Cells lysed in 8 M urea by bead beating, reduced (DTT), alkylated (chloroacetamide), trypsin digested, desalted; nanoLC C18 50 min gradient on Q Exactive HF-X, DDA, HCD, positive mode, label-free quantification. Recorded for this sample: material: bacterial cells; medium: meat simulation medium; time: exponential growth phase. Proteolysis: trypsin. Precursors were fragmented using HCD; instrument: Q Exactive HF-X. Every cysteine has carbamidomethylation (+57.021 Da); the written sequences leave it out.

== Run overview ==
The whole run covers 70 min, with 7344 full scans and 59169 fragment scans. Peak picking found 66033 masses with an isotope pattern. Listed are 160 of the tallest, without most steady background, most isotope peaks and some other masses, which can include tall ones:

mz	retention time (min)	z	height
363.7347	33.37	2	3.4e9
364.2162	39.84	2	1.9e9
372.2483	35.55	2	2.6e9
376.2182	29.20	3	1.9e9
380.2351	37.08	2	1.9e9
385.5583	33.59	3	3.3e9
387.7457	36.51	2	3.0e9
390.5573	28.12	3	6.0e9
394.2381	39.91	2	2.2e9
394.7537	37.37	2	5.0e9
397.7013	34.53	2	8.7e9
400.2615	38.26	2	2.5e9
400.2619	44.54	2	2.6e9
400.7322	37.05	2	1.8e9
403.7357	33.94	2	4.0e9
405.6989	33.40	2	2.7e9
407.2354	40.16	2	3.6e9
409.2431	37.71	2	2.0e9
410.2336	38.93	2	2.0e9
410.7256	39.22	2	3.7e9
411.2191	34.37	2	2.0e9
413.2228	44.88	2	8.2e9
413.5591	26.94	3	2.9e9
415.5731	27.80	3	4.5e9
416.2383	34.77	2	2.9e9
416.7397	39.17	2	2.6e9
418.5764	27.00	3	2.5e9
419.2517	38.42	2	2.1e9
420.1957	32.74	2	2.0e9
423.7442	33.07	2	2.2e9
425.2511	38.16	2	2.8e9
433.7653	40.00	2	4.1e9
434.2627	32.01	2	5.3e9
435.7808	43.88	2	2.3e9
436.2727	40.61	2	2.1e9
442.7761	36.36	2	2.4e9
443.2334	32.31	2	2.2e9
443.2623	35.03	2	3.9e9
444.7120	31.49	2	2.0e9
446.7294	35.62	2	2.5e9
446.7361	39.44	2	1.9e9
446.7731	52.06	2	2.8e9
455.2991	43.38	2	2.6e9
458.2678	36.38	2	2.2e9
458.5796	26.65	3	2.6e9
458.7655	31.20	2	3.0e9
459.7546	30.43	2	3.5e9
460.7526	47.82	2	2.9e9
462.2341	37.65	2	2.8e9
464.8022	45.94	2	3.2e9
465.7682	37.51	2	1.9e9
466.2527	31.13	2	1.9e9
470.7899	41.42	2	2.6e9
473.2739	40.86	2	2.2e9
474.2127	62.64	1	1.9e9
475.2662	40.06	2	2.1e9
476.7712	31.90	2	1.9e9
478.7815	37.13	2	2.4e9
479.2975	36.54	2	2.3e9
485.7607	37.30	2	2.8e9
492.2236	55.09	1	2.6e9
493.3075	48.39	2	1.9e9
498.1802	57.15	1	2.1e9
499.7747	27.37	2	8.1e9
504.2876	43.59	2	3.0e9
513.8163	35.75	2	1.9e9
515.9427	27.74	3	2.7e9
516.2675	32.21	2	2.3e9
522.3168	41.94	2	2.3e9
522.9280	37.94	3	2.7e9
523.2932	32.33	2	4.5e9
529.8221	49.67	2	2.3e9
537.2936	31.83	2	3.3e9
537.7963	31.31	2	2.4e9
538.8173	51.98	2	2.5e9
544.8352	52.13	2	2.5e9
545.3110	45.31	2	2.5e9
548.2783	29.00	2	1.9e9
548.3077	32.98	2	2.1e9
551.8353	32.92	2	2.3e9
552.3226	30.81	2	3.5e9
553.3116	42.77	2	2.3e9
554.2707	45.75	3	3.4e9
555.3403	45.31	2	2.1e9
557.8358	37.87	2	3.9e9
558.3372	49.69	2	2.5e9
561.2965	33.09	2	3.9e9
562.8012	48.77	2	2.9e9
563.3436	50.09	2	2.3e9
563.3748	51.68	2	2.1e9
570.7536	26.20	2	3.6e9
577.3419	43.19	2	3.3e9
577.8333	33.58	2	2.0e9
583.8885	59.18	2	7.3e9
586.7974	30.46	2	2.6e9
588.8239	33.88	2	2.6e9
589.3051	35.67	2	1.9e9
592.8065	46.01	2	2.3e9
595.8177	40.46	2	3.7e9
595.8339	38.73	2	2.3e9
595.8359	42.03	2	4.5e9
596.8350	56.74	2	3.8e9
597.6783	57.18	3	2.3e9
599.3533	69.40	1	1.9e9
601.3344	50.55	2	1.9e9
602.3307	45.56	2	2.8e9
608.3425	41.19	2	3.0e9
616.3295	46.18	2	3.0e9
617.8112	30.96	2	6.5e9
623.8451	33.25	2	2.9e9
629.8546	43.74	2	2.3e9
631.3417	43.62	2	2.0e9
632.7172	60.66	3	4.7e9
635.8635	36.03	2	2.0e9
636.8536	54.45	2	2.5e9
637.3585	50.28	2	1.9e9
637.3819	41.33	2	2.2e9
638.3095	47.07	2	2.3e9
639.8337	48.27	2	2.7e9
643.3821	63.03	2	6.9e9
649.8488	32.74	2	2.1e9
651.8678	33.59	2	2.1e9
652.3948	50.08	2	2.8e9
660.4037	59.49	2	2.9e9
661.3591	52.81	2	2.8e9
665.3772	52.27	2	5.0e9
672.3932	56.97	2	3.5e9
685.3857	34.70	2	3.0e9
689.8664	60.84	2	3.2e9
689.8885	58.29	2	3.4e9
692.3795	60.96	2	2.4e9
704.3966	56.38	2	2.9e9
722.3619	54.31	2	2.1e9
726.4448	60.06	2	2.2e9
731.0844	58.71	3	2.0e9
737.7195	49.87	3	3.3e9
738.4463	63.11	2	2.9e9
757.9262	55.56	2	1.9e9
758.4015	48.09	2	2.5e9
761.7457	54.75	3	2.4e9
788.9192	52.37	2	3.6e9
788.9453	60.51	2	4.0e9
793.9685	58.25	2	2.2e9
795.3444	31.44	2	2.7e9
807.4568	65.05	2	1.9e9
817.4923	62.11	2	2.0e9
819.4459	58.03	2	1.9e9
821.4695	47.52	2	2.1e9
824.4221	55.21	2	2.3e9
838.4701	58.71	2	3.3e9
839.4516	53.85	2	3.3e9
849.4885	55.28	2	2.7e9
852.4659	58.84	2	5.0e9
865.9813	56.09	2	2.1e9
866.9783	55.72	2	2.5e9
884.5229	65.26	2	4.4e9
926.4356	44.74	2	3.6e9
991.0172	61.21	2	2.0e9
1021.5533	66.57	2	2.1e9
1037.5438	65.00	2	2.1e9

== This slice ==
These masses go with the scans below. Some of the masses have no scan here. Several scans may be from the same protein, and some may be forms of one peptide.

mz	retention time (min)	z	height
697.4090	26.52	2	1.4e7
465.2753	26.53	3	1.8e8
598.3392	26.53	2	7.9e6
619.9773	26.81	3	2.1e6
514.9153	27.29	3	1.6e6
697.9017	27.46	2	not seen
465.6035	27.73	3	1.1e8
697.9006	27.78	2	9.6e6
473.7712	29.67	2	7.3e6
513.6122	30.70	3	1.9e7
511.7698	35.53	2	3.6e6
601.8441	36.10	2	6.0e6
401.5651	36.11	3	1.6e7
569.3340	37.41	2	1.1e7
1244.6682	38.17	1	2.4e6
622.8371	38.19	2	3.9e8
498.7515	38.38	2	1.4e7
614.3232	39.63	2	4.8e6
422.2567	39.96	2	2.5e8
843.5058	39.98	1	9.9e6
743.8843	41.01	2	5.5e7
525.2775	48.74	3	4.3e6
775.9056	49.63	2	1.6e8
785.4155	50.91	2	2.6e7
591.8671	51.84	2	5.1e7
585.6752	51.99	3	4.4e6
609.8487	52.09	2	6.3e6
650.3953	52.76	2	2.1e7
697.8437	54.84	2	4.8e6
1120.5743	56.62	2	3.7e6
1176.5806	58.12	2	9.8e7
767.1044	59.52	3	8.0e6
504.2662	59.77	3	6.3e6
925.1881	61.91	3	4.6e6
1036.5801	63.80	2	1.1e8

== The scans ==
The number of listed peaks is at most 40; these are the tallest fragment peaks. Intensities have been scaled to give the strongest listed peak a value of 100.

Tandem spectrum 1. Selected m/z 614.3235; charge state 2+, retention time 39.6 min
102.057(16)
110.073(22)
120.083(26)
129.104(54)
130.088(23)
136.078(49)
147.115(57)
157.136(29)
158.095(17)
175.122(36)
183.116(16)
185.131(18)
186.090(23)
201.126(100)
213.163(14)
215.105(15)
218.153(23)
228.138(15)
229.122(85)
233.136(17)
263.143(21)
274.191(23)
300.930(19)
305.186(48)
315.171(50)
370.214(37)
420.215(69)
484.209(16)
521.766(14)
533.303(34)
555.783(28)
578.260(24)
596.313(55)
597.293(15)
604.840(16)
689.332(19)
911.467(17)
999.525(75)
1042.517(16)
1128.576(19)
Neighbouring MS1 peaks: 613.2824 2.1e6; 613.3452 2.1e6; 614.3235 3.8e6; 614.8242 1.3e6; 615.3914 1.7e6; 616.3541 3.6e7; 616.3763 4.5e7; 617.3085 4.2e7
Candidates:
1. VEAH[Oxidation]ELIDSAK 70%
2. something unlisted 30%
Assignments: {"147.12": "y1 +K", "218.15": "y2 +A", "305.19": "y3 +S", "420.22": "y4 +D", "533.30": "y5 +I", "999.53": "y9", "1128.58": "y10 +E", "229.12": "b2 +VE", "129.10": "y1-18", "130.09": "y1-17", "911.47": "y8-17", "555.78": "y10-18^2+", "201.13": "a2", "102.06": "Imm-E", "110.07": "Imm-H"}

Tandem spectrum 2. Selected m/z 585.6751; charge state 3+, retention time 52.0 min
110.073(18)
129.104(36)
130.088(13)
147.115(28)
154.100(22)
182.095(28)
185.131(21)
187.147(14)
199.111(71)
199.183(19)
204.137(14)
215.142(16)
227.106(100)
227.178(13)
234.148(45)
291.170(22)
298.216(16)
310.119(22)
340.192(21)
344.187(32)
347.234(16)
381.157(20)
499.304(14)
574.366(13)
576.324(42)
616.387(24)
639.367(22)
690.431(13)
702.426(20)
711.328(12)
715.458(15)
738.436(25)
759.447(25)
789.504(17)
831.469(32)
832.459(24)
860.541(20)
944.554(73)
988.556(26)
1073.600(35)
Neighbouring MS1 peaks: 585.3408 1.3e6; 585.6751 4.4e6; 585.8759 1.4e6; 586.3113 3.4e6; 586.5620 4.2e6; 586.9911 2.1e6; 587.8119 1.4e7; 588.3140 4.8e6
Candidates:
1. RANTPVVLAGVLDATEK selected as M+1 35%
2. LSDSPGVLNRAINAISK 10%
3. something unlisted 55%
The evidence is split between these peptides.
Assignments for the first candidate: {"147.12": "y1 +K", "639.37": "b6", "738.44": "b7 +V", "130.09": "y1-17"}

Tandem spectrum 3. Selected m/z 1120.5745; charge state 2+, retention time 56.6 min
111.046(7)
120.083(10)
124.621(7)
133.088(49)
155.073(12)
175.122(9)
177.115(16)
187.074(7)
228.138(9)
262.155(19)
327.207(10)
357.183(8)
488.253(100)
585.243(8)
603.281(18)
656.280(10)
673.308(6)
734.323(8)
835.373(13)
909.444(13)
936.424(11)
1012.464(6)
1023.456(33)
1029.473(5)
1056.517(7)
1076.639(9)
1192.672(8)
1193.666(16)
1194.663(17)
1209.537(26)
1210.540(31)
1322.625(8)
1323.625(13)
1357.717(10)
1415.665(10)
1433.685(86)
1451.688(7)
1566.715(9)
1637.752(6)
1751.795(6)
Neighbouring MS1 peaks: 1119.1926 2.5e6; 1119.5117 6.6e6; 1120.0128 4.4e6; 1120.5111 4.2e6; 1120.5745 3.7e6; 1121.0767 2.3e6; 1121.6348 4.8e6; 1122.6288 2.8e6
Candidates: unidentified

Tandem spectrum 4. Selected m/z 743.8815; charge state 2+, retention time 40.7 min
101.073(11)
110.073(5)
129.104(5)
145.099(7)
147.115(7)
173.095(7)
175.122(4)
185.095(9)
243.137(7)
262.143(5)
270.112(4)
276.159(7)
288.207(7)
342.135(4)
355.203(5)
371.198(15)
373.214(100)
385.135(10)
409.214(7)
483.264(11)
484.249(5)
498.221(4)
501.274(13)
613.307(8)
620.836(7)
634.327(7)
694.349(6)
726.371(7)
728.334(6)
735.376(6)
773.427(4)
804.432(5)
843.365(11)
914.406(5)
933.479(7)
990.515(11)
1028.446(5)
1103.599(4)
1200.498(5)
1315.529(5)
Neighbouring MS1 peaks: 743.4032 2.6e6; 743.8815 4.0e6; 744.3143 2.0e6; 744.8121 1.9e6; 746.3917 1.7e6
Candidates:
1. VPDELEAVASNNTK 90%
Assignments: {"147.12": "y1 +K", "634.33": "y6", "804.43": "y8 +AV", "933.48": "y9 +E", "694.35": "y13^2+", "129.10": "y1-18", "735.38": "precursor-17^2+"}

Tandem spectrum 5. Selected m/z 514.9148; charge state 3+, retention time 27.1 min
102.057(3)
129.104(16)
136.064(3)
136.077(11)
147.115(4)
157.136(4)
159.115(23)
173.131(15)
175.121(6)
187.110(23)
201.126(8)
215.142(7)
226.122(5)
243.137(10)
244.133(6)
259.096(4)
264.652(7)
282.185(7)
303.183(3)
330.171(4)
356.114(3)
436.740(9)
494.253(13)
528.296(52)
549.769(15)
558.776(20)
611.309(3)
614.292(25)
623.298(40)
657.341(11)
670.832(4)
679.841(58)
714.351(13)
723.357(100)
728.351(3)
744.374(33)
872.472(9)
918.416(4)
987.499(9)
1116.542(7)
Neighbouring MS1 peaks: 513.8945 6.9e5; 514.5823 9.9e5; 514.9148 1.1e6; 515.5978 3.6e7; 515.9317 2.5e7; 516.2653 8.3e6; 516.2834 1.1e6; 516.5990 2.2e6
Candidates:
1. YNHLM[Oxidation]QQETAYK selected as M+1 30%
2. something unlisted 70%
Assignments: {"147.12": "y1 +K", "611.31": "y5", "136.08": "Imm-Y"}

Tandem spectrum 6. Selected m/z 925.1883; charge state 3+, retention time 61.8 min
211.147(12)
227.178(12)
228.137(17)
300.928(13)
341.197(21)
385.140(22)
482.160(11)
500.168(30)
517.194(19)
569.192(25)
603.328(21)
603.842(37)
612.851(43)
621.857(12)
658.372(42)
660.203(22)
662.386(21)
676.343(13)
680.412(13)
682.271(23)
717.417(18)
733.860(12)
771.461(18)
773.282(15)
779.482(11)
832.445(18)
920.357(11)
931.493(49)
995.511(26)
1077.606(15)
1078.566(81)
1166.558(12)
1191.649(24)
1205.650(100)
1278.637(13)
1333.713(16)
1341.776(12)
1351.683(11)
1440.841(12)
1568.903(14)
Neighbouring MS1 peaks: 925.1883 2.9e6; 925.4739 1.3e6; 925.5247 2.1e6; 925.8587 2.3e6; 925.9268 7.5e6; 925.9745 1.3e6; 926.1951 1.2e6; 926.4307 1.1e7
Candidates:
1. ITLM[Oxidation]ARPQLTTVVQPLYDIGAVAMR 90%
Assignments: {"717.42": "y7", "832.45": "y8 +D", "995.51": "y9 +Y", "1205.65": "y11 +PL", "603.33": "y11^2+", "1333.71": "y12 +Q", "621.86": "b11^2+", "1341.78": "b12 +V", "1440.84": "b13 +V", "1568.90": "b14 +Q", "612.85": "b11-18^2+", "662.39": "b12-18^2+", "228.14": "internal-GAV"}

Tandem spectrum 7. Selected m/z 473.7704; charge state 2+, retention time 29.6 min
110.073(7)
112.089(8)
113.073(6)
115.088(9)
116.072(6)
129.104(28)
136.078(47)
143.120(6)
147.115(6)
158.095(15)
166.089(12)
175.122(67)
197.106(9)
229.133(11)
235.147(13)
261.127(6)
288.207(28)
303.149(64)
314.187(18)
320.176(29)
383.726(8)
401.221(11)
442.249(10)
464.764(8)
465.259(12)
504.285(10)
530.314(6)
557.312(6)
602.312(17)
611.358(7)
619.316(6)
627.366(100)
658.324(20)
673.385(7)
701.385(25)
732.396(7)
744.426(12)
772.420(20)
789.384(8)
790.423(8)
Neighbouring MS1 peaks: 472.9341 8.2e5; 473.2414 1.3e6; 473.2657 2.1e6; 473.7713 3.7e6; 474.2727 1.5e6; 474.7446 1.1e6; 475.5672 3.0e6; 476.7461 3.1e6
Candidates:
1. YRPNAVAR 99%
Assignments: {"175.12": "y1 +R", "530.31": "y5", "627.37": "y6 +P", "314.19": "y6^2+", "320.18": "b2 +YR", "602.31": "b5 +PNA", "701.39": "b6 +V", "772.42": "b7 +A", "158.10": "y1-17", "229.13": "y2-17", "383.73": "y7-17^2+", "303.15": "b2-17", "673.39": "a6", "744.43": "a7", "464.76": "precursor-18^2+", "465.26": "precursor-17^2+", "112.09": "Imm-R-17", "136.08": "Imm-Y"}

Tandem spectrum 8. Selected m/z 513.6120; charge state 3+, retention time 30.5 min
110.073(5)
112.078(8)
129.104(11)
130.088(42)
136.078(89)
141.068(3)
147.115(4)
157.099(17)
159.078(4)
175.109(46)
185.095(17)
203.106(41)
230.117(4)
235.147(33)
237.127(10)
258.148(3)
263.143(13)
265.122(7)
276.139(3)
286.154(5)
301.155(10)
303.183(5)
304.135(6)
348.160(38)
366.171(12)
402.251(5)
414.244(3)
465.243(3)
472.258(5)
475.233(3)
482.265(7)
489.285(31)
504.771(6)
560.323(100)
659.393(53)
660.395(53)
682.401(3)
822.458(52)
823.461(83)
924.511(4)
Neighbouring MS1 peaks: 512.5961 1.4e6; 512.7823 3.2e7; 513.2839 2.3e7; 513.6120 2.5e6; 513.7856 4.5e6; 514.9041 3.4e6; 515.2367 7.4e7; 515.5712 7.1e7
Candidates: no peptide assigned

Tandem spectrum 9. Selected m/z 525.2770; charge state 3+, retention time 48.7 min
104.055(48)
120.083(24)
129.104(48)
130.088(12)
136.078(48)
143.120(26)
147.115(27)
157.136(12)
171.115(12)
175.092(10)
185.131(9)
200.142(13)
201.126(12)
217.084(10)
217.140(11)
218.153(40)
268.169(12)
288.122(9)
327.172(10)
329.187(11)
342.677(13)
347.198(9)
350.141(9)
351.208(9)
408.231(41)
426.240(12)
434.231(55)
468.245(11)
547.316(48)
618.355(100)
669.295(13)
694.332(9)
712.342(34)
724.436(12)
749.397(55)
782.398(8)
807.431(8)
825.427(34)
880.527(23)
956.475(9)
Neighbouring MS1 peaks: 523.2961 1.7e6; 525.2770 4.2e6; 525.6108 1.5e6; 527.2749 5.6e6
Candidates:
1. AKYEGYLMALSEAK 99%
Assignments: {"147.12": "y1 +K", "218.15": "y2 +A", "347.20": "y3 +E", "434.23": "y4 +S", "547.32": "y5 +L", "618.36": "y6 +A", "749.40": "y7 +M", "200.14": "b2 +AK", "712.34": "b6", "825.43": "b7 +L", "956.48": "b8 +M", "129.10": "y1-18", "130.09": "y1-17", "201.13": "y2-17", "329.19": "y3-18", "694.33": "b6-18", "157.14": "internal-AL-28", "185.13": "internal-AL", "217.08": "internal-SE", "288.12": "internal-SEA", "350.14": "internal-YEG", "104.06": "Imm-M", "136.08": "Imm-Y"}

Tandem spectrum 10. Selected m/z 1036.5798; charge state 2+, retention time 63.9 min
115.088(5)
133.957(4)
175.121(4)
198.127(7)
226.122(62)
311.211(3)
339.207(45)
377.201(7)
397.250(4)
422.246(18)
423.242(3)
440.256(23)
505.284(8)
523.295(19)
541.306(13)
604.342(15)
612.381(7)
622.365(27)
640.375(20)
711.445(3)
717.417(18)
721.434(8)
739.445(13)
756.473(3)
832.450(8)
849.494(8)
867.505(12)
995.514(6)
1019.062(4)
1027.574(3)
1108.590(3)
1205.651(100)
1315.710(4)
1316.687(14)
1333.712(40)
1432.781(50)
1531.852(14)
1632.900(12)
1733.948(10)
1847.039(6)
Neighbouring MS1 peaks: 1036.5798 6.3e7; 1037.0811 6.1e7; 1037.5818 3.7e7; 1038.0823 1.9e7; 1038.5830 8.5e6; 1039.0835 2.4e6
Relative to scan 6, the neutral mass is about 701.40 Da lighter. Shared peaks include scan 6's y7, y8, y9, y11 and y12. Moved by the same mass: that scan's b12 to 640.38 (b6 here), b13 to 739.45 (b7 here), b14 to 867.51 (b8 here).
Candidates:
1. PQLTTVVQPLYDIGAVAMR 99%
Assignments: {"175.12": "y1 +R", "377.20": "y3 +AM", "717.42": "y7", "832.45": "y8 +D", "995.51": "y9 +Y", "1108.59": "y10 +L", "1205.65": "y11 +P", "1333.71": "y12 +Q", "1432.78": "y13 +V", "1531.85": "y14 +V", "1632.90": "y15 +T", "1733.95": "y16 +T", "1847.04": "y17 +L", "226.12": "b2 +PQ", "339.21": "b3 +L", "440.26": "b4 +T", "541.31": "b5 +T", "640.38": "b6 +V", "739.45": "b7 +V", "867.51": "b8 +Q", "1315.71": "y12-18", "1316.69": "y12-17", "422.25": "b4-18", "523.30": "b5-18", "622.37": "b6-18", "721.43": "b7-18", "849.49": "b8-18", "198.13": "a2", "311.21": "a3", "612.38": "a6", "711.45": "a7", "1027.57": "precursor-18^2+"}

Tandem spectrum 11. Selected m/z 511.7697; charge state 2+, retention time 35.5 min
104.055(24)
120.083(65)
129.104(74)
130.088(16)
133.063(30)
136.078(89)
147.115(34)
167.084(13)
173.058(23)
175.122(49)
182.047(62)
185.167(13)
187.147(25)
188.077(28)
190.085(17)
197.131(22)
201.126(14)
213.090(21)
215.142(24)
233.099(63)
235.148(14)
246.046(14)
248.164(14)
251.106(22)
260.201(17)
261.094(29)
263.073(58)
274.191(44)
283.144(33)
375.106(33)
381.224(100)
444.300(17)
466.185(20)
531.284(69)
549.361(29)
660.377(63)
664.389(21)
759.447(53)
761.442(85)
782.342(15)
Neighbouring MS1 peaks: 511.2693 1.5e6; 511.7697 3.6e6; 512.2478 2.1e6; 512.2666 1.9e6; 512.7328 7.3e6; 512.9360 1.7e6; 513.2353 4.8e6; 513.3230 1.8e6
Candidates:
1. MEPDVFKR selected as M+1 95%
Assignments: {"175.12": "y1 +R", "549.36": "y4 +VFK", "664.39": "y5 +D", "761.44": "y6 +P", "381.22": "y6^2+", "261.09": "b2 +ME", "233.10": "a2", "104.06": "Imm-M", "120.08": "Imm-F"}

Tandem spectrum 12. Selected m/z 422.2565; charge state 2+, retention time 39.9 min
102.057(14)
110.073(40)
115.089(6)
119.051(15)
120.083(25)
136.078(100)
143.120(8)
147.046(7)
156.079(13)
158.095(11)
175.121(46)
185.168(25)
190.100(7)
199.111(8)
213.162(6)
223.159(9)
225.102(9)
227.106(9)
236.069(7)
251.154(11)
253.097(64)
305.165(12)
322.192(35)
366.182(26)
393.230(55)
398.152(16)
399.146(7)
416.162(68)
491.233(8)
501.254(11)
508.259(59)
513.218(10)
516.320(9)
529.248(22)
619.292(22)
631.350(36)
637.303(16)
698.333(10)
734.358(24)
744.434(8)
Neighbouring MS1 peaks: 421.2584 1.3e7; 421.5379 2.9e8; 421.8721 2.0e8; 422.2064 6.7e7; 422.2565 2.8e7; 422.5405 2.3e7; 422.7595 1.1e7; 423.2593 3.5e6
Candidates:
1. VLDVIER 95%
Assignments: {"175.12": "y1 +R", "516.32": "y4 +VIE", "631.35": "y5 +D", "744.43": "y6 +L", "213.16": "b2 +VL", "158.10": "y1-17", "185.17": "a2", "102.06": "Imm-E"}
Likely co-fragmented peptide: YDHLPEDAFR, charge 3, m/z 421.54; its peaks: y2 322.19, y3 393.23, b3 416.16, y4 508.26, b4 529.25, y5 637.30, y6 734.36

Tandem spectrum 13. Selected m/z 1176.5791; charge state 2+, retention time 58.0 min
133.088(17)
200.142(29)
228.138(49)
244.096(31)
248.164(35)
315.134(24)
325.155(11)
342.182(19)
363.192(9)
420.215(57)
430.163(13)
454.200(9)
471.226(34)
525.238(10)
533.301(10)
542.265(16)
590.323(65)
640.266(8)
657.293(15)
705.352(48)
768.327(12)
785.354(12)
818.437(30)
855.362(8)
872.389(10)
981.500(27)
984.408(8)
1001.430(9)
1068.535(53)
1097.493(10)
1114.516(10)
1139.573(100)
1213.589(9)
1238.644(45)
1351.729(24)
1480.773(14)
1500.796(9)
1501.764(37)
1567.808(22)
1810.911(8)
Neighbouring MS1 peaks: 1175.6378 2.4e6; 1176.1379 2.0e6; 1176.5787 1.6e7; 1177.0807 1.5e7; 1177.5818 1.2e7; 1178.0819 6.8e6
Candidates:
1. NLNEADQSELVASYIDGLGDTK 99%
Assignments: {"248.16": "y2 +TK", "363.19": "y3 +D", "420.22": "y4 +G", "533.30": "y5 +L", "590.32": "y6 +G", "705.35": "y7 +D", "818.44": "y8 +I", "981.50": "y9 +Y", "1068.54": "y10 +S", "1139.57": "y11 +A", "1238.64": "y12 +V", "1351.73": "y13 +L", "1480.77": "y14 +E", "1567.81": "y15 +S", "1810.91": "y17 +DQ", "228.14": "b2 +NL", "342.18": "b3 +N", "471.23": "b4 +E", "542.27": "b5 +A", "657.29": "b6 +D", "785.35": "b7 +Q", "872.39": "b8 +S", "1001.43": "b9 +E", "1114.52": "b10 +L", "1213.59": "b11 +V", "325.16": "b3-17", "454.20": "b4-17", "525.24": "b5-17", "640.27": "b6-17", "768.33": "b7-17", "855.36": "b8-17", "984.41": "b9-17", "1097.49": "b10-17", "200.14": "a2", "244.10": "internal-NE", "315.13": "internal-NEA", "430.16": "internal-NEAD"}

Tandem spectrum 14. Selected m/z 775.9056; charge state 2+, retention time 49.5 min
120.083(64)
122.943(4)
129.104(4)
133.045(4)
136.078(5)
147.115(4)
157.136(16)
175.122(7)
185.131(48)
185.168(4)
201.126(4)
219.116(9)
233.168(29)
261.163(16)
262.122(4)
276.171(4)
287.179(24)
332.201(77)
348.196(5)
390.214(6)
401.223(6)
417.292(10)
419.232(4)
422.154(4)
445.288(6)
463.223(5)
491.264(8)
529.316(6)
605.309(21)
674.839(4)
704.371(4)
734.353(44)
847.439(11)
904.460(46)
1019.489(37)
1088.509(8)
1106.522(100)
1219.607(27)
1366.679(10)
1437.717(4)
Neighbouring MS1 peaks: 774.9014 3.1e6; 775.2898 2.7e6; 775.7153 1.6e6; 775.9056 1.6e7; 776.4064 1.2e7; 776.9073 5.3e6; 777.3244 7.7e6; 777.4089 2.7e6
Candidates:
1. IAFLSDGIENTNTR 99%
Assignments: {"175.12": "y1 +R", "276.17": "y2 +T", "390.21": "y3 +N", "491.26": "y4 +T", "605.31": "y5 +N", "734.35": "y6 +E", "847.44": "y7 +I", "904.46": "y8 +G", "1019.49": "y9 +D", "1106.52": "y10 +S", "1219.61": "y11 +L", "1366.68": "y12 +F", "1437.72": "y13 +A", "185.13": "b2 +IA", "332.20": "b3 +F", "445.29": "b4 +L", "704.37": "b7 +SDG", "1088.51": "y10-18", "674.84": "y12-18^2+", "157.14": "a2", "417.29": "a4", "201.13": "internal-LS", "219.12": "internal-AF", "233.17": "internal-FL-28", "261.16": "internal-FL", "348.20": "internal-FLS", "419.23": "internal-AFLS", "463.22": "internal-FLSD", "120.08": "Imm-F"}

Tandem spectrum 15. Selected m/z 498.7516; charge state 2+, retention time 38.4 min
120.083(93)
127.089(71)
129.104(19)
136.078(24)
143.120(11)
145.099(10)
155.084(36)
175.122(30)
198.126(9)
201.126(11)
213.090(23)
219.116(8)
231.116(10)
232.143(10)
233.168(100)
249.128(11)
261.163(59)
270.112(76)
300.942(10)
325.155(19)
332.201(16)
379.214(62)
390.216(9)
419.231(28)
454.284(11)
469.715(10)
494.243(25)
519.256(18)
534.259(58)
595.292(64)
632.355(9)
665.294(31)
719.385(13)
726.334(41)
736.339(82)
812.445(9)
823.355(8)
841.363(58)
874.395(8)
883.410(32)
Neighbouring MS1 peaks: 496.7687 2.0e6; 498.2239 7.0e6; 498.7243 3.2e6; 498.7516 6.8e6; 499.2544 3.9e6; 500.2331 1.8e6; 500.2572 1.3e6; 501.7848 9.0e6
Candidates:
1. IFAMN[Deamidated]GTNK 90%
2. IFAMNGTN[Deamidated]K 10%
The site of the modification is ambiguous.
Assignments for the first candidate: {"419.23": "y4", "534.26": "y5 +N[Deamidated]", "665.29": "y6 +M", "883.41": "y8 +FA", "261.16": "b2 +IF", "332.20": "b3 +A", "736.34": "b7", "129.10": "y1-18", "233.17": "a2", "219.12": "internal-FA", "120.08": "Imm-F"}

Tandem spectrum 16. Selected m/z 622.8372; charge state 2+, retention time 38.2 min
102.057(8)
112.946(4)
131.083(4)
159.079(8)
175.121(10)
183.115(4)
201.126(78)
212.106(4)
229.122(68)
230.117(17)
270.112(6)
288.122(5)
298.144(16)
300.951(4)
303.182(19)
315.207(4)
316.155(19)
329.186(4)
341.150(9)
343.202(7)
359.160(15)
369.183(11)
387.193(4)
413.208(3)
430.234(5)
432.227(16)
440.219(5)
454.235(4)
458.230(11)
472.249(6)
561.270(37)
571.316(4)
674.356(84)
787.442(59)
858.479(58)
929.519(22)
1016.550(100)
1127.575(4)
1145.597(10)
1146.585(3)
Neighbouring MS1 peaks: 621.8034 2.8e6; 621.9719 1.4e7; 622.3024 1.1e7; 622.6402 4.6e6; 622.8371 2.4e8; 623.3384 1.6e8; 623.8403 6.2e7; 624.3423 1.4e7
Candidates:
1. VESAAILEEQR 99%
Assignments: {"175.12": "y1 +R", "303.18": "y2 +Q", "432.23": "y3 +E", "561.27": "y4 +E", "674.36": "y5 +L", "787.44": "y6 +I", "858.48": "y7 +A", "929.52": "y8 +A", "1016.55": "y9 +S", "1145.60": "y10 +E", "229.12": "b2 +VE", "316.16": "b3 +S", "387.19": "b4 +A", "458.23": "b5 +A", "571.32": "b6 +I", "1127.58": "y10-18", "298.14": "b3-18", "369.18": "b4-18", "440.22": "b5-18", "201.13": "a2", "430.23": "a5", "131.08": "internal-SA-28", "159.08": "internal-SA", "212.11": "internal-SAA-18", "230.12": "internal-SAA", "270.11": "internal-ESA-18", "288.12": "internal-ESA", "343.20": "internal-SAAI", "359.16": "internal-ESAA", "102.06": "Imm-E"}

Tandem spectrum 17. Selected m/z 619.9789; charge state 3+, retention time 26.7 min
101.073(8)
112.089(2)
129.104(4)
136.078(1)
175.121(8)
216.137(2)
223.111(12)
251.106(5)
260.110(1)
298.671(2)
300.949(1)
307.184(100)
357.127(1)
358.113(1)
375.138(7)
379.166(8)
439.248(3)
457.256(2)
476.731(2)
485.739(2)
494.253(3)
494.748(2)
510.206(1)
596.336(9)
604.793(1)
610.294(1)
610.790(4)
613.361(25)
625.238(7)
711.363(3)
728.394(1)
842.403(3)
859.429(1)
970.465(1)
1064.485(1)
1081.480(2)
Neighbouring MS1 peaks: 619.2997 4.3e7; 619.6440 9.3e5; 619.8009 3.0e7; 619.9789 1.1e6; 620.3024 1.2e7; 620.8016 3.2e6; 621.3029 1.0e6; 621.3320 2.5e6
Candidates:
1. SKPSVTQM[Oxidation]NNEYVQSK selected as M+2 40%
2. something unlisted 60%
Assignments: {"216.14": "b2 +SK", "728.39": "b7", "711.36": "b7-17", "136.08": "Imm-Y"}

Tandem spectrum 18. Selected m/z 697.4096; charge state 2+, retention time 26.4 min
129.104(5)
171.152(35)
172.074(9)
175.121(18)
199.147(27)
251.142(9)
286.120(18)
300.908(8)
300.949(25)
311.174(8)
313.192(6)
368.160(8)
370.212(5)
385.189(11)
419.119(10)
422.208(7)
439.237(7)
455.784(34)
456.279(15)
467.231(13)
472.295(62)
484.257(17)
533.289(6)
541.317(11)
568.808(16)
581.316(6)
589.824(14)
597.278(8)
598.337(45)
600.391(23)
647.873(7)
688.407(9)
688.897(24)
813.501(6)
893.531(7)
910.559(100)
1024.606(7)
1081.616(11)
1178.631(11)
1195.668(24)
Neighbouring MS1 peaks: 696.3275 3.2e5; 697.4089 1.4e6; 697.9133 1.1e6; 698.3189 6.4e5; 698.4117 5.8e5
Candidates:
1. VVNGNPNVKPVTR 99%
Assignments: {"175.12": "y1 +R", "472.30": "y4 +PVT", "600.39": "y5 +K", "813.50": "y7 +NV", "910.56": "y8 +P", "455.78": "y8^2+", "1024.61": "y9 +N", "1081.62": "y10 +G", "541.32": "y10^2+", "1195.67": "y11 +N", "598.34": "y11^2+", "647.87": "y12^2+ +V", "199.15": "b2 +VV", "313.19": "b3 +N", "370.21": "b4 +G", "484.26": "b5 +N", "581.32": "b6 +P", "893.53": "y8-17", "1178.63": "y11-17", "589.82": "y11-17^2+", "467.23": "b5-17", "171.15": "a2", "688.41": "precursor-18^2+", "688.90": "precursor-17^2+", "172.07": "internal-NG", "286.12": "internal-NGN", "311.17": "internal-PNV", "385.19": "internal-VNGN"}

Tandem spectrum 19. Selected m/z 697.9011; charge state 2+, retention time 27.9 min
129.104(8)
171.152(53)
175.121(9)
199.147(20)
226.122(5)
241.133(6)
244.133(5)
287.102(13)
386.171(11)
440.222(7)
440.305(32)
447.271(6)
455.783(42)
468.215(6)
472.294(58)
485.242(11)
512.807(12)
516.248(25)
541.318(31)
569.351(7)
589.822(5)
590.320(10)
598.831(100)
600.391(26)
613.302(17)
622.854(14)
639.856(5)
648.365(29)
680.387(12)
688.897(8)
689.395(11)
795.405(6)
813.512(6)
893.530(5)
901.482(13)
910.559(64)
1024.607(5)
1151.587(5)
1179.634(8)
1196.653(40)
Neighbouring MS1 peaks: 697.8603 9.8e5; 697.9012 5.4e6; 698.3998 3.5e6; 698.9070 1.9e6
Against scan 18, this peptide measures about 0.98 Da heavier. Shared peaks include scan 18's y1, y4, y5, y7, y8, y8^2+, y9 and y10^2+. Moved by the same mass, divided by the ion's charge: that scan's b5 to 485.24, y11 to 1196.65, y11^2+ to 598.83, y12^2+ to 648.37.
Candidates:
1. VVN[Deamidated]GNPNVKPVTR 99%
Assignments: {"175.12": "y1 +R", "472.29": "y4 +PVT", "600.39": "y5 +K", "813.51": "y7 +NV", "910.56": "y8 +P", "455.78": "y8^2+", "1024.61": "y9 +N", "512.81": "y9^2+", "541.32": "y10^2+ +G", "1196.65": "y11 +N[Deamidated]", "598.83": "y11^2+", "648.37": "y12^2+ +V", "199.15": "b2 +VV", "485.24": "b5 +N[Deamidated]GN", "795.41": "b8 +PNV", "893.53": "y8-17", "447.27": "y8-17^2+", "1179.63": "y11-17", "589.82": "y11-18^2+", "590.32": "y11-17^2+", "639.86": "y12-17^2+", "468.22": "b5-17", "171.15": "a2", "688.90": "precursor-18^2+", "287.10": "internal-N[Deamidated]GN", "386.17": "internal-VN[Deamidated]GN", "689.40": "precursor-18^2+ 13C"}

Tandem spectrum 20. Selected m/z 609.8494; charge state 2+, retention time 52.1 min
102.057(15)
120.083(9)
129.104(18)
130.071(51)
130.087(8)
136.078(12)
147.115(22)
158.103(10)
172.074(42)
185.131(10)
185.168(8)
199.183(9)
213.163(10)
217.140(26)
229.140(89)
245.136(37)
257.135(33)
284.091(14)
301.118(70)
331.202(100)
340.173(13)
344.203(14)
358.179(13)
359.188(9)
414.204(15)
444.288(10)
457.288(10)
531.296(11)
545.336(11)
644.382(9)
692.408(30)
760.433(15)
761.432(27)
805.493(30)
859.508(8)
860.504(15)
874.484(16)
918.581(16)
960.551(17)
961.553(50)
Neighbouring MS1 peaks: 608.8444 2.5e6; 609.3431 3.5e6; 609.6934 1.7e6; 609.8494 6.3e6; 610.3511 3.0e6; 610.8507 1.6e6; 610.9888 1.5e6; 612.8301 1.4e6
Candidates:
1. NGEIIFTIPSK 99%
Assignments: {"147.12": "y1 +K", "331.20": "y3 +PS", "444.29": "y4 +I", "545.34": "y5 +T", "692.41": "y6 +F", "805.49": "y7 +I", "918.58": "y8 +I", "172.07": "b2 +NG", "301.12": "b3 +E", "414.20": "b4 +I", "129.10": "y1-18", "130.09": "y1-17", "284.09": "b3-17", "102.06": "Imm-E", "120.08": "Imm-F"}

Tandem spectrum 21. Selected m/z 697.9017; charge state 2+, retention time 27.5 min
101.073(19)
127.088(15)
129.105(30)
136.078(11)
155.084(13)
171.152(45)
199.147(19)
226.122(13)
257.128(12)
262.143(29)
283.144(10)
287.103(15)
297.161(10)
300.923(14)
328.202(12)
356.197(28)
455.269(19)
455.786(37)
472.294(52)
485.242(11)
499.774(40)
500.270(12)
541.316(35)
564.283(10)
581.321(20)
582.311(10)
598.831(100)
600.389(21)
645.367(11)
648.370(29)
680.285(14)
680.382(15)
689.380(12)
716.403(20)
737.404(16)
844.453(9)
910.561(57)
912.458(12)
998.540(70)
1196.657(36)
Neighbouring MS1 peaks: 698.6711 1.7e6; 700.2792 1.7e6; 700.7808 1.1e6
Same precursor as scan 19 and at about the same time. Shared peaks include that scan's y4, y5, y8, y8^2+, y10^2+, y11, y11^2+ and y12^2+.
Candidates:
1. VVN[Deamidated]GNPNVKPVTR 95%
Assignments: {"472.29": "y4", "600.39": "y5 +K", "910.56": "y8 +PNV", "455.79": "y8^2+", "541.32": "y10^2+ +GN", "1196.66": "y11 +N[Deamidated]", "598.83": "y11^2+", "648.37": "y12^2+ +V", "199.15": "b2 +VV", "485.24": "b5 +N[Deamidated]GN", "455.27": "y4-17", "564.28": "b6-18", "171.15": "a2", "287.10": "internal-N[Deamidated]GN"}

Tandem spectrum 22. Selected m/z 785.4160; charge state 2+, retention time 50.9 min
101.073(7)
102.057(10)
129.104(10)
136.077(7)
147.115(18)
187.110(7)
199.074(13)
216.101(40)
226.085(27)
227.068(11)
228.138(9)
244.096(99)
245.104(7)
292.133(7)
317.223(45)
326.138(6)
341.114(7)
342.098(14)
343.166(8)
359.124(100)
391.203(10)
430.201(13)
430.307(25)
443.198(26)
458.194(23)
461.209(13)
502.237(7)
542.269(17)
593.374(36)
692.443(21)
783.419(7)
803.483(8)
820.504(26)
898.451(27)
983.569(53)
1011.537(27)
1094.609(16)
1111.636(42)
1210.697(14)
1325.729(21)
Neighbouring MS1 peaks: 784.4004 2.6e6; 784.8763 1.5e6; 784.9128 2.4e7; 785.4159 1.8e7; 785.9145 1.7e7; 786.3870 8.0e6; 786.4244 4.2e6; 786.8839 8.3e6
Candidates: not identified

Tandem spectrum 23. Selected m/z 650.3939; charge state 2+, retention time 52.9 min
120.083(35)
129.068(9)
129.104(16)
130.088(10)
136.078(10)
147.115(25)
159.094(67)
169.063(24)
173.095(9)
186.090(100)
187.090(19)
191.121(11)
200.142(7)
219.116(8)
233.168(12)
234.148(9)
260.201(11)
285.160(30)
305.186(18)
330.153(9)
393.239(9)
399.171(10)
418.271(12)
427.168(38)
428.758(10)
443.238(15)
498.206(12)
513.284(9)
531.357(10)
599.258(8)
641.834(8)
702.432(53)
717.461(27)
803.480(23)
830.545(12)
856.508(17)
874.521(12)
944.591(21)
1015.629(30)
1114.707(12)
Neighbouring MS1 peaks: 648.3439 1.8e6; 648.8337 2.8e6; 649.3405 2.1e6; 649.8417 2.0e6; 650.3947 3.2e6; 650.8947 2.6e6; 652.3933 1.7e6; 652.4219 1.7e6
Candidates:
1. GQVANLSVLIASK 99%
Assignments: {"147.12": "y1 +K", "234.15": "y2 +S", "305.19": "y3 +A", "418.27": "y4 +I", "531.36": "y5 +L", "717.46": "y7 +SV", "830.55": "y8 +L", "944.59": "y9 +N", "1015.63": "y10 +A", "1114.71": "y11 +V", "186.09": "b2 +GQ", "285.16": "b3 +V", "129.10": "y1-18", "130.09": "y1-17", "169.06": "b2-17"}

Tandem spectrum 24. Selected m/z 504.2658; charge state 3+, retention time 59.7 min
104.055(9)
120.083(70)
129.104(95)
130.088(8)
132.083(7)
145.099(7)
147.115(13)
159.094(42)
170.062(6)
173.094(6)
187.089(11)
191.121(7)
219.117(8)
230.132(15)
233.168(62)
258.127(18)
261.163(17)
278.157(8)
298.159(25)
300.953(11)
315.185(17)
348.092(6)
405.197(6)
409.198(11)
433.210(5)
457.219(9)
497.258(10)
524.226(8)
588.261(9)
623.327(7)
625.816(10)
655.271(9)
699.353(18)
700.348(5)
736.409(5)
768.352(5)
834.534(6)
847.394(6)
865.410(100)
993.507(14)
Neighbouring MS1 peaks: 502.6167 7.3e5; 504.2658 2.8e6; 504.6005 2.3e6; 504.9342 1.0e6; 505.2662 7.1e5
Candidates:
1. IFAWKPLMDMMK 99%
Assignments: {"147.12": "y1 +K", "278.16": "y2 +M", "409.20": "y3 +M", "524.23": "y4 +D", "655.27": "y5 +M", "768.35": "y6 +L", "865.41": "y7 +P", "433.21": "y7^2+", "993.51": "y8 +K", "497.26": "y8^2+", "625.82": "y10^2+ +AW", "699.35": "y11^2+ +F", "261.16": "b2 +IF", "129.10": "y1-18", "130.09": "y1-17", "847.39": "y7-18", "233.17": "a2", "191.12": "internal-FA-28", "219.12": "internal-FA", "230.13": "internal-AW-28", "258.13": "internal-AW", "315.19": "internal-WK", "405.20": "internal-FAW", "457.22": "internal-PLMD", "588.26": "internal-PLMDM", "104.06": "Imm-M", "120.08": "Imm-F", "159.09": "Imm-W"}

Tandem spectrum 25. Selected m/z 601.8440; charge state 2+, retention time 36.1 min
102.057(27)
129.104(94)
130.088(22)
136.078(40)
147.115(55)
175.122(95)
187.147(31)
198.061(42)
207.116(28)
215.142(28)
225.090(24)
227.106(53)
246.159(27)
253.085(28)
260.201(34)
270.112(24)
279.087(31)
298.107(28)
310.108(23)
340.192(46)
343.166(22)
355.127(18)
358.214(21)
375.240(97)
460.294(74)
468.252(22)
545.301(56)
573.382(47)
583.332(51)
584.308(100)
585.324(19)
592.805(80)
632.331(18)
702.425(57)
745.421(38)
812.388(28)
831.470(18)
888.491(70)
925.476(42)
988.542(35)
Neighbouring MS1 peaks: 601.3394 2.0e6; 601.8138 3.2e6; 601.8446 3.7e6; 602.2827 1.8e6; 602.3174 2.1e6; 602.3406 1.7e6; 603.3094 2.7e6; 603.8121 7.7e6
Candidates:
1. ITDKLQDELK 99%
Assignments: {"147.12": "y1 +K", "260.20": "y2 +L", "632.33": "y5 +QDE", "745.42": "y6 +L", "988.54": "y8 +DK", "545.30": "y9^2+ +T", "215.14": "b2 +IT", "129.10": "y1-18", "130.09": "y1-17", "925.48": "b8-18", "187.15": "a2", "102.06": "Imm-E"}

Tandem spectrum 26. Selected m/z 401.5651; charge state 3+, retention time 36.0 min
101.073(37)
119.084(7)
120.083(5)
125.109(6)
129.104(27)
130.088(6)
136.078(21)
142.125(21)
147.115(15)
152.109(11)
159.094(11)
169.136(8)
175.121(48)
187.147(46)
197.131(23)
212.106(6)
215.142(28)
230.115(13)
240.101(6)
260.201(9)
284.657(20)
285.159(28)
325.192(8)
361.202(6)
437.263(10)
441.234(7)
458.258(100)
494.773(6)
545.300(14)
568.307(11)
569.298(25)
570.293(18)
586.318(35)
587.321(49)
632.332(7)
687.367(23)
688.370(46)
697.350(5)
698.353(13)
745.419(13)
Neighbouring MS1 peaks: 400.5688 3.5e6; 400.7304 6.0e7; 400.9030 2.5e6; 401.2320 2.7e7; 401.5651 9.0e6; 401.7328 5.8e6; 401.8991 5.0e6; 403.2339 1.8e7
The same neutral mass as scan 25, at another charge and at about the same time. The peaks in common include that scan's b2, y1, y2, y5, y6 and y9^2+.
Candidates:
1. ITDKLQDELK 99%
Assignments: {"147.12": "y1 +K", "260.20": "y2 +L", "632.33": "y5 +QDE", "745.42": "y6 +L", "437.26": "y7^2+ +K", "494.77": "y8^2+ +D", "545.30": "y9^2+ +T", "215.14": "b2 +IT", "129.10": "y1-18", "130.09": "y1-17", "197.13": "b2-18", "187.15": "a2", "101.07": "Imm-Q"}

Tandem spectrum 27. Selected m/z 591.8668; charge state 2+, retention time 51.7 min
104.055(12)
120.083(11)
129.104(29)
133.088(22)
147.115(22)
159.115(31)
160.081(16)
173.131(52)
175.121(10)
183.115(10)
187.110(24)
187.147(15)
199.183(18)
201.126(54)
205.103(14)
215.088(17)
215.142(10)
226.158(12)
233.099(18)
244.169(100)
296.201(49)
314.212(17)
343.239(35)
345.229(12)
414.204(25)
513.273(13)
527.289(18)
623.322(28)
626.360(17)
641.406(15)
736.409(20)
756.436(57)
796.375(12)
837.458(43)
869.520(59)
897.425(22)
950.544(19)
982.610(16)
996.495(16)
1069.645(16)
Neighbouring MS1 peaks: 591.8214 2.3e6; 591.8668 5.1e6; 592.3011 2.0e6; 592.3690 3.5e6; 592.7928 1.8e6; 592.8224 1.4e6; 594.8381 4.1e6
Candidates:
1. LSILDQAVVPK 99%
Assignments: {"147.12": "y1 +K", "244.17": "y2 +P", "343.24": "y3 +V", "641.41": "y6 +QAV", "756.44": "y7 +D", "869.52": "y8 +L", "982.61": "y9 +I", "1069.65": "y10 +S", "201.13": "b2 +LS", "314.21": "b3 +I", "129.10": "y1-18", "226.16": "y2-18", "183.12": "b2-18", "296.20": "b3-18", "173.13": "a2", "414.20": "internal-DQAV"}
Likely co-fragmented peptide: MTITIYDVAR, charge 2, m/z 591.82; its peaks: y1 175.12, b2 233.10, y3 345.23, y5 623.32, y6 736.41, y7 837.46, y8 950.54

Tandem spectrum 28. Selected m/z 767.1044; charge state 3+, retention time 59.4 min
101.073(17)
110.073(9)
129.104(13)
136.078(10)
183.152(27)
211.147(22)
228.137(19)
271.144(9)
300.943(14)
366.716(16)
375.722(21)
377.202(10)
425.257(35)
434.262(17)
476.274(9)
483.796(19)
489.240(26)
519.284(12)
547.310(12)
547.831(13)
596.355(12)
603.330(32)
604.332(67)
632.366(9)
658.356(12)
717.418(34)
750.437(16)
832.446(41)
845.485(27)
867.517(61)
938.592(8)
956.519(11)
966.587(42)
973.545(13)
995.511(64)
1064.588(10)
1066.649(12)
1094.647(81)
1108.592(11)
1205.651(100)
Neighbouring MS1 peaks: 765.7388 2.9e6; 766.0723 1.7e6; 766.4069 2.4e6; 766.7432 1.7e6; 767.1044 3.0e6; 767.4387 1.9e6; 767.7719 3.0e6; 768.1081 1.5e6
Against scan 10, this peptide measures about 227.15 Da heavier. Recurring here: that scan's y3, y7, y8, y9, y10 and y11. Shifted by that mass: that scan's b6 to 867.52 (b8 here), b7 to 966.59 (b9 here), b8 to 1094.65 (b10 here).
Candidates:
1. ARPQLTTVVQPLYDIGAVAMR 99%
Assignments: {"377.20": "y3 +AMR", "476.27": "y4 +V", "547.31": "y5 +A", "604.33": "y6 +G", "717.42": "y7 +I", "832.45": "y8 +D", "995.51": "y9 +Y", "1108.59": "y10 +L", "1205.65": "y11 +P", "603.33": "y11^2+", "867.52": "b8", "434.26": "b8^2+", "966.59": "b9 +V", "483.80": "b9^2+", "1094.65": "b10 +Q", "547.83": "b10^2+", "596.36": "b11^2+ +P", "658.36": "y12-18^2+", "750.44": "b7-18", "375.72": "b7-18^2+", "425.26": "b8-18^2+", "938.59": "a9", "1066.65": "a10", "183.15": "internal-PL-28", "211.15": "internal-PL", "228.14": "internal-VQ", "489.24": "internal-PLYD", "101.07": "Imm-Q", "136.08": "Imm-Y"}

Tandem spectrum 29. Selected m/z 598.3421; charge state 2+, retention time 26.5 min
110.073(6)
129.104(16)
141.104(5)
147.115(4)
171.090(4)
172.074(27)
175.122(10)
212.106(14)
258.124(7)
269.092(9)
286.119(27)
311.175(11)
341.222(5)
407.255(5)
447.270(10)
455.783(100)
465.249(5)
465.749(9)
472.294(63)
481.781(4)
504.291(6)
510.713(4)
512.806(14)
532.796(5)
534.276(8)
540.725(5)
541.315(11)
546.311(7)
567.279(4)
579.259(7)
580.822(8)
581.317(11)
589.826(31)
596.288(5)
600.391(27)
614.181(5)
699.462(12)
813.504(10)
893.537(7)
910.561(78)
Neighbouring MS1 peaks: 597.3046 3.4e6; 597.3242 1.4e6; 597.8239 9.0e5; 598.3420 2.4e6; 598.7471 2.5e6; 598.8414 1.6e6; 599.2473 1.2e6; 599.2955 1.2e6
Against scan 18, this peptide measures about 198.13 Da lighter. The two peak together, so the shorter may have broken off the longer in the ion source. The peaks in common include that scan's y1, y4, y5, y7, y8, y8^2+ and y10^2+. Shifted by that mass: that scan's b4 to 172.07 (b2 here), b5 to 286.12 (b3 here).
Candidates:
1. NGNPNVKPVTR 99%
Assignments: {"175.12": "y1 +R", "472.29": "y4 +PVT", "600.39": "y5 +K", "699.46": "y6 +V", "813.50": "y7 +N", "407.26": "y7^2+", "910.56": "y8 +P", "455.78": "y8^2+", "512.81": "y9^2+ +N", "541.32": "y10^2+ +G", "172.07": "b2 +NG", "286.12": "b3 +N", "596.29": "b6 +PNV", "893.54": "y8-17", "447.27": "y8-17^2+", "504.29": "y9-17^2+", "269.09": "b3-17", "579.26": "b6-17", "258.12": "a3", "589.83": "precursor-17^2+", "212.11": "internal-NP", "311.18": "internal-PNV"}

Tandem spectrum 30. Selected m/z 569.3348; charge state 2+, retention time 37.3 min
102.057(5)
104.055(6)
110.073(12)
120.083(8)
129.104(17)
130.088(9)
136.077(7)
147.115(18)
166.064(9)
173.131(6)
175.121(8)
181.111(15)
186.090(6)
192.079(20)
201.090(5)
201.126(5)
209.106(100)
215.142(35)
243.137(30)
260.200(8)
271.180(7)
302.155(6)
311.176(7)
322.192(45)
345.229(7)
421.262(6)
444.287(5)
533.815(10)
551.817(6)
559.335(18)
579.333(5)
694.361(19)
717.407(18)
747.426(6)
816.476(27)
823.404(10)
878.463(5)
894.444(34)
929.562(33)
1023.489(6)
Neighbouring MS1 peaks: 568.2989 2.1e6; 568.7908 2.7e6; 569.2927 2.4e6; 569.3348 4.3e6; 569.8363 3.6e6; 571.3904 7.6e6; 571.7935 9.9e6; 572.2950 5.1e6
Candidates:
1. AHLVGTPAMIK 99%
Assignments: {"147.12": "y1 +K", "260.20": "y2 +I", "559.34": "y5 +PAM", "717.41": "y7 +GT", "816.48": "y8 +V", "929.56": "y9 +L", "533.82": "y10^2+ +H", "209.11": "b2 +AH", "322.19": "b3 +L", "421.26": "b4 +V", "579.33": "b6 +GT", "747.43": "b8 +PA", "878.46": "b9 +M", "129.10": "y1-18", "130.09": "y1-17", "181.11": "a2", "104.06": "Imm-M", "110.07": "Imm-H"}
Likely co-fragmented peptide: LEAEGYEGIR, charge 2, m/z 568.79; its peaks: y1 175.12, b2 243.14, y3 345.23, y6 694.36, y7 823.40, y8 894.44, y9 1023.49

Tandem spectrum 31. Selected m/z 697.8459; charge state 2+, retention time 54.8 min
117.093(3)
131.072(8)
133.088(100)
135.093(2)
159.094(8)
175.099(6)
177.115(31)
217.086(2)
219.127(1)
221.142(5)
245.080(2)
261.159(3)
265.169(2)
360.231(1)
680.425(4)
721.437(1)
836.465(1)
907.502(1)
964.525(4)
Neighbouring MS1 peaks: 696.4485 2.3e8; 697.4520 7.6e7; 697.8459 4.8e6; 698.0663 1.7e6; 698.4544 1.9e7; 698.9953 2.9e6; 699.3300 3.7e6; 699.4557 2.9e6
Candidates:
1. DEWGADTFLVGGK 90%
Assignments: {"261.16": "y3 +GGK", "360.23": "y4 +V", "721.44": "y7 +TFL", "836.47": "y8 +D", "907.50": "y9 +A", "964.53": "y10 +G", "245.08": "b2 +DE", "217.09": "a2", "159.09": "Imm-W"}

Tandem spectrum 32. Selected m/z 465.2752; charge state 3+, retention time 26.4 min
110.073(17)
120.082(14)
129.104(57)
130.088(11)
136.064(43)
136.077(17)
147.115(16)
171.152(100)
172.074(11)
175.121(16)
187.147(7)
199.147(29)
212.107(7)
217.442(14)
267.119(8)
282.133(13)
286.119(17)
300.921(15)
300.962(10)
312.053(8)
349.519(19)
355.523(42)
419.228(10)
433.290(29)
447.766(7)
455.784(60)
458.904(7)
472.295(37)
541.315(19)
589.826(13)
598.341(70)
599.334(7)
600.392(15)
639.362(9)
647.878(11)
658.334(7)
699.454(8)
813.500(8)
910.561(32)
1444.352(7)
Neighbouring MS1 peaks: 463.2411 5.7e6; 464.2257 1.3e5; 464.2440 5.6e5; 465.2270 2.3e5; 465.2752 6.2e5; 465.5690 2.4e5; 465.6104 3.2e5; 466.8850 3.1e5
The same neutral mass as scan 18, in a different charge state and at about the same time. Shared peaks include scan 18's y4, y5, y7, y8, y8^2+, y10^2+, y11^2+ and y12^2+.
Candidates:
1. VVNGNPNVKPVTR 99%
Assignments: {"175.12": "y1 +R", "472.30": "y4 +PVT", "600.39": "y5 +K", "699.45": "y6 +V", "813.50": "y7 +N", "910.56": "y8 +P", "455.78": "y8^2+", "541.32": "y10^2+ +GN", "598.34": "y11^2+ +N", "647.88": "y12^2+ +V", "199.15": "b2 +VV", "589.83": "y11-17^2+", "639.36": "y12-17^2+", "171.15": "a2", "172.07": "internal-NG", "212.11": "internal-NP", "286.12": "internal-NGN"}

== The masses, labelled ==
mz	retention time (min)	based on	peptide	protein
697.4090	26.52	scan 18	VVNGNPNVKPVTR	ccpA
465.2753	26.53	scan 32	VVNGNPNVKPVTR	ccpA
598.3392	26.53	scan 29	NGNPNVKPVTR	ccpA
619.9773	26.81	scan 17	SKPSVTQM[Oxidation]NNEYVQSK selected as M+2 (only a guess)	Putative septum formation initiator DivIC (A0A1D2M0B4), if the peptide is right
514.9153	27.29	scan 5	YNHLM[Oxidation]QQETAYK selected as M+1 (only a guess)	Putative septum formation initiator DivIC (A0A1D2M0B4), if the peptide is right
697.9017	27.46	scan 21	VVN[Deamidated]GNPNVKPVTR	ccpA
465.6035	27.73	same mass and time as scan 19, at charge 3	VVN[Deamidated]GNPNVKPVTR	ccpA
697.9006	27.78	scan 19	VVN[Deamidated]GNPNVKPVTR	ccpA
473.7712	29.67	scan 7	YRPNAVAR	ccpA
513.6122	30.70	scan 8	no label	-
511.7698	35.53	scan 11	MEPDVFKR selected as M+1	Putative luciferase-like monooxygenase (A0A2X0Q3B7)
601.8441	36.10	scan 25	ITDKLQDELK	ccpA
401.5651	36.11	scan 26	ITDKLQDELK	ccpA
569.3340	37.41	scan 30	AHLVGTPAMIK	Putative luciferase-like monooxygenase (A0A2X0Q3B7)
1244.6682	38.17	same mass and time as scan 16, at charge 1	VESAAILEEQR	atpF
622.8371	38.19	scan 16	VESAAILEEQR	atpF
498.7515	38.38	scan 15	IFAMN[Deamidated]GTNK (site uncertain)	MmcQ/YjbR family DNA-binding protein (A0A1D2K3R9)
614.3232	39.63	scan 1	VEAH[Oxidation]ELIDSAK (uncertain)	atpF, if the peptide is right
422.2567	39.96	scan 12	VLDVIER	ccpA
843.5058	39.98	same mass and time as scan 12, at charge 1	VLDVIER	ccpA
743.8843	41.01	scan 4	VPDELEAVASNNTK	ccpA
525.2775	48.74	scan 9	AKYEGYLMALSEAK	ccpA
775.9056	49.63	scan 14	IAFLSDGIENTNTR	ccpA
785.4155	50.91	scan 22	no label	-
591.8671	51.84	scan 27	LSILDQAVVPK	Putative luciferase-like monooxygenase (A0A2X0Q3B7)
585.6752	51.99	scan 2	RANTPVVLAGVLDATEK selected as M+1 (only a guess)	ccpA, if the peptide is right
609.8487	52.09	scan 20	NGEIIFTIPSK	Putative septum formation initiator DivIC (A0A1D2M0B4)
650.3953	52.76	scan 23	GQVANLSVLIASK	atpF
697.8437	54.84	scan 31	DEWGADTFLVGGK	MmcQ/YjbR family DNA-binding protein (A0A1D2K3R9)
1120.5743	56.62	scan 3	no label	-
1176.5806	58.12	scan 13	NLNEADQSELVASYIDGLGDTK	atpF
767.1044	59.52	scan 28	ARPQLTTVVQPLYDIGAVAMR	ccpA
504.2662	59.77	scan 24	IFAWKPLMDMMK	atpF
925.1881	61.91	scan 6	ITLM[Oxidation]ARPQLTTVVQPLYDIGAVAMR	ccpA
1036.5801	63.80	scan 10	PQLTTVVQPLYDIGAVAMR	ccpA

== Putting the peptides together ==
- Scans 4, 6, 7, 9, 10, 12, 14, 18, 19, 21, 25, 26, 28, 29 and 32: 11 peptides of Catabolite control protein A (ccpA, A0A1D2KYW2). These scans cover residues 22-34, 37-43, 46-53, 127-136, 180-207 and 265-303 of its 332 residues. Scan 2 may belong here too.
- Scans 11, 27 and 30: 3 peptides of Putative luciferase-like monooxygenase (BTBSAS_50125, A0A2X0Q3B7). These scans cover residues 3-13, 196-203 and 281-291 of its 332 residues.
- Scans 13, 16, 23 and 24: 4 peptides of ATP synthase subunit b (atpF, A0A2X0QP91). These scans cover residues 35-46, 64-74, 134-146 and 151-172 of its 172 residues. Scan 1 may belong here too.
- Scans 15 and 31: 2 peptides of MmcQ/YjbR family DNA-binding protein (CNY62_05000, A0A1D2K3R9). These scans cover residues 24-45 of its 122 residues.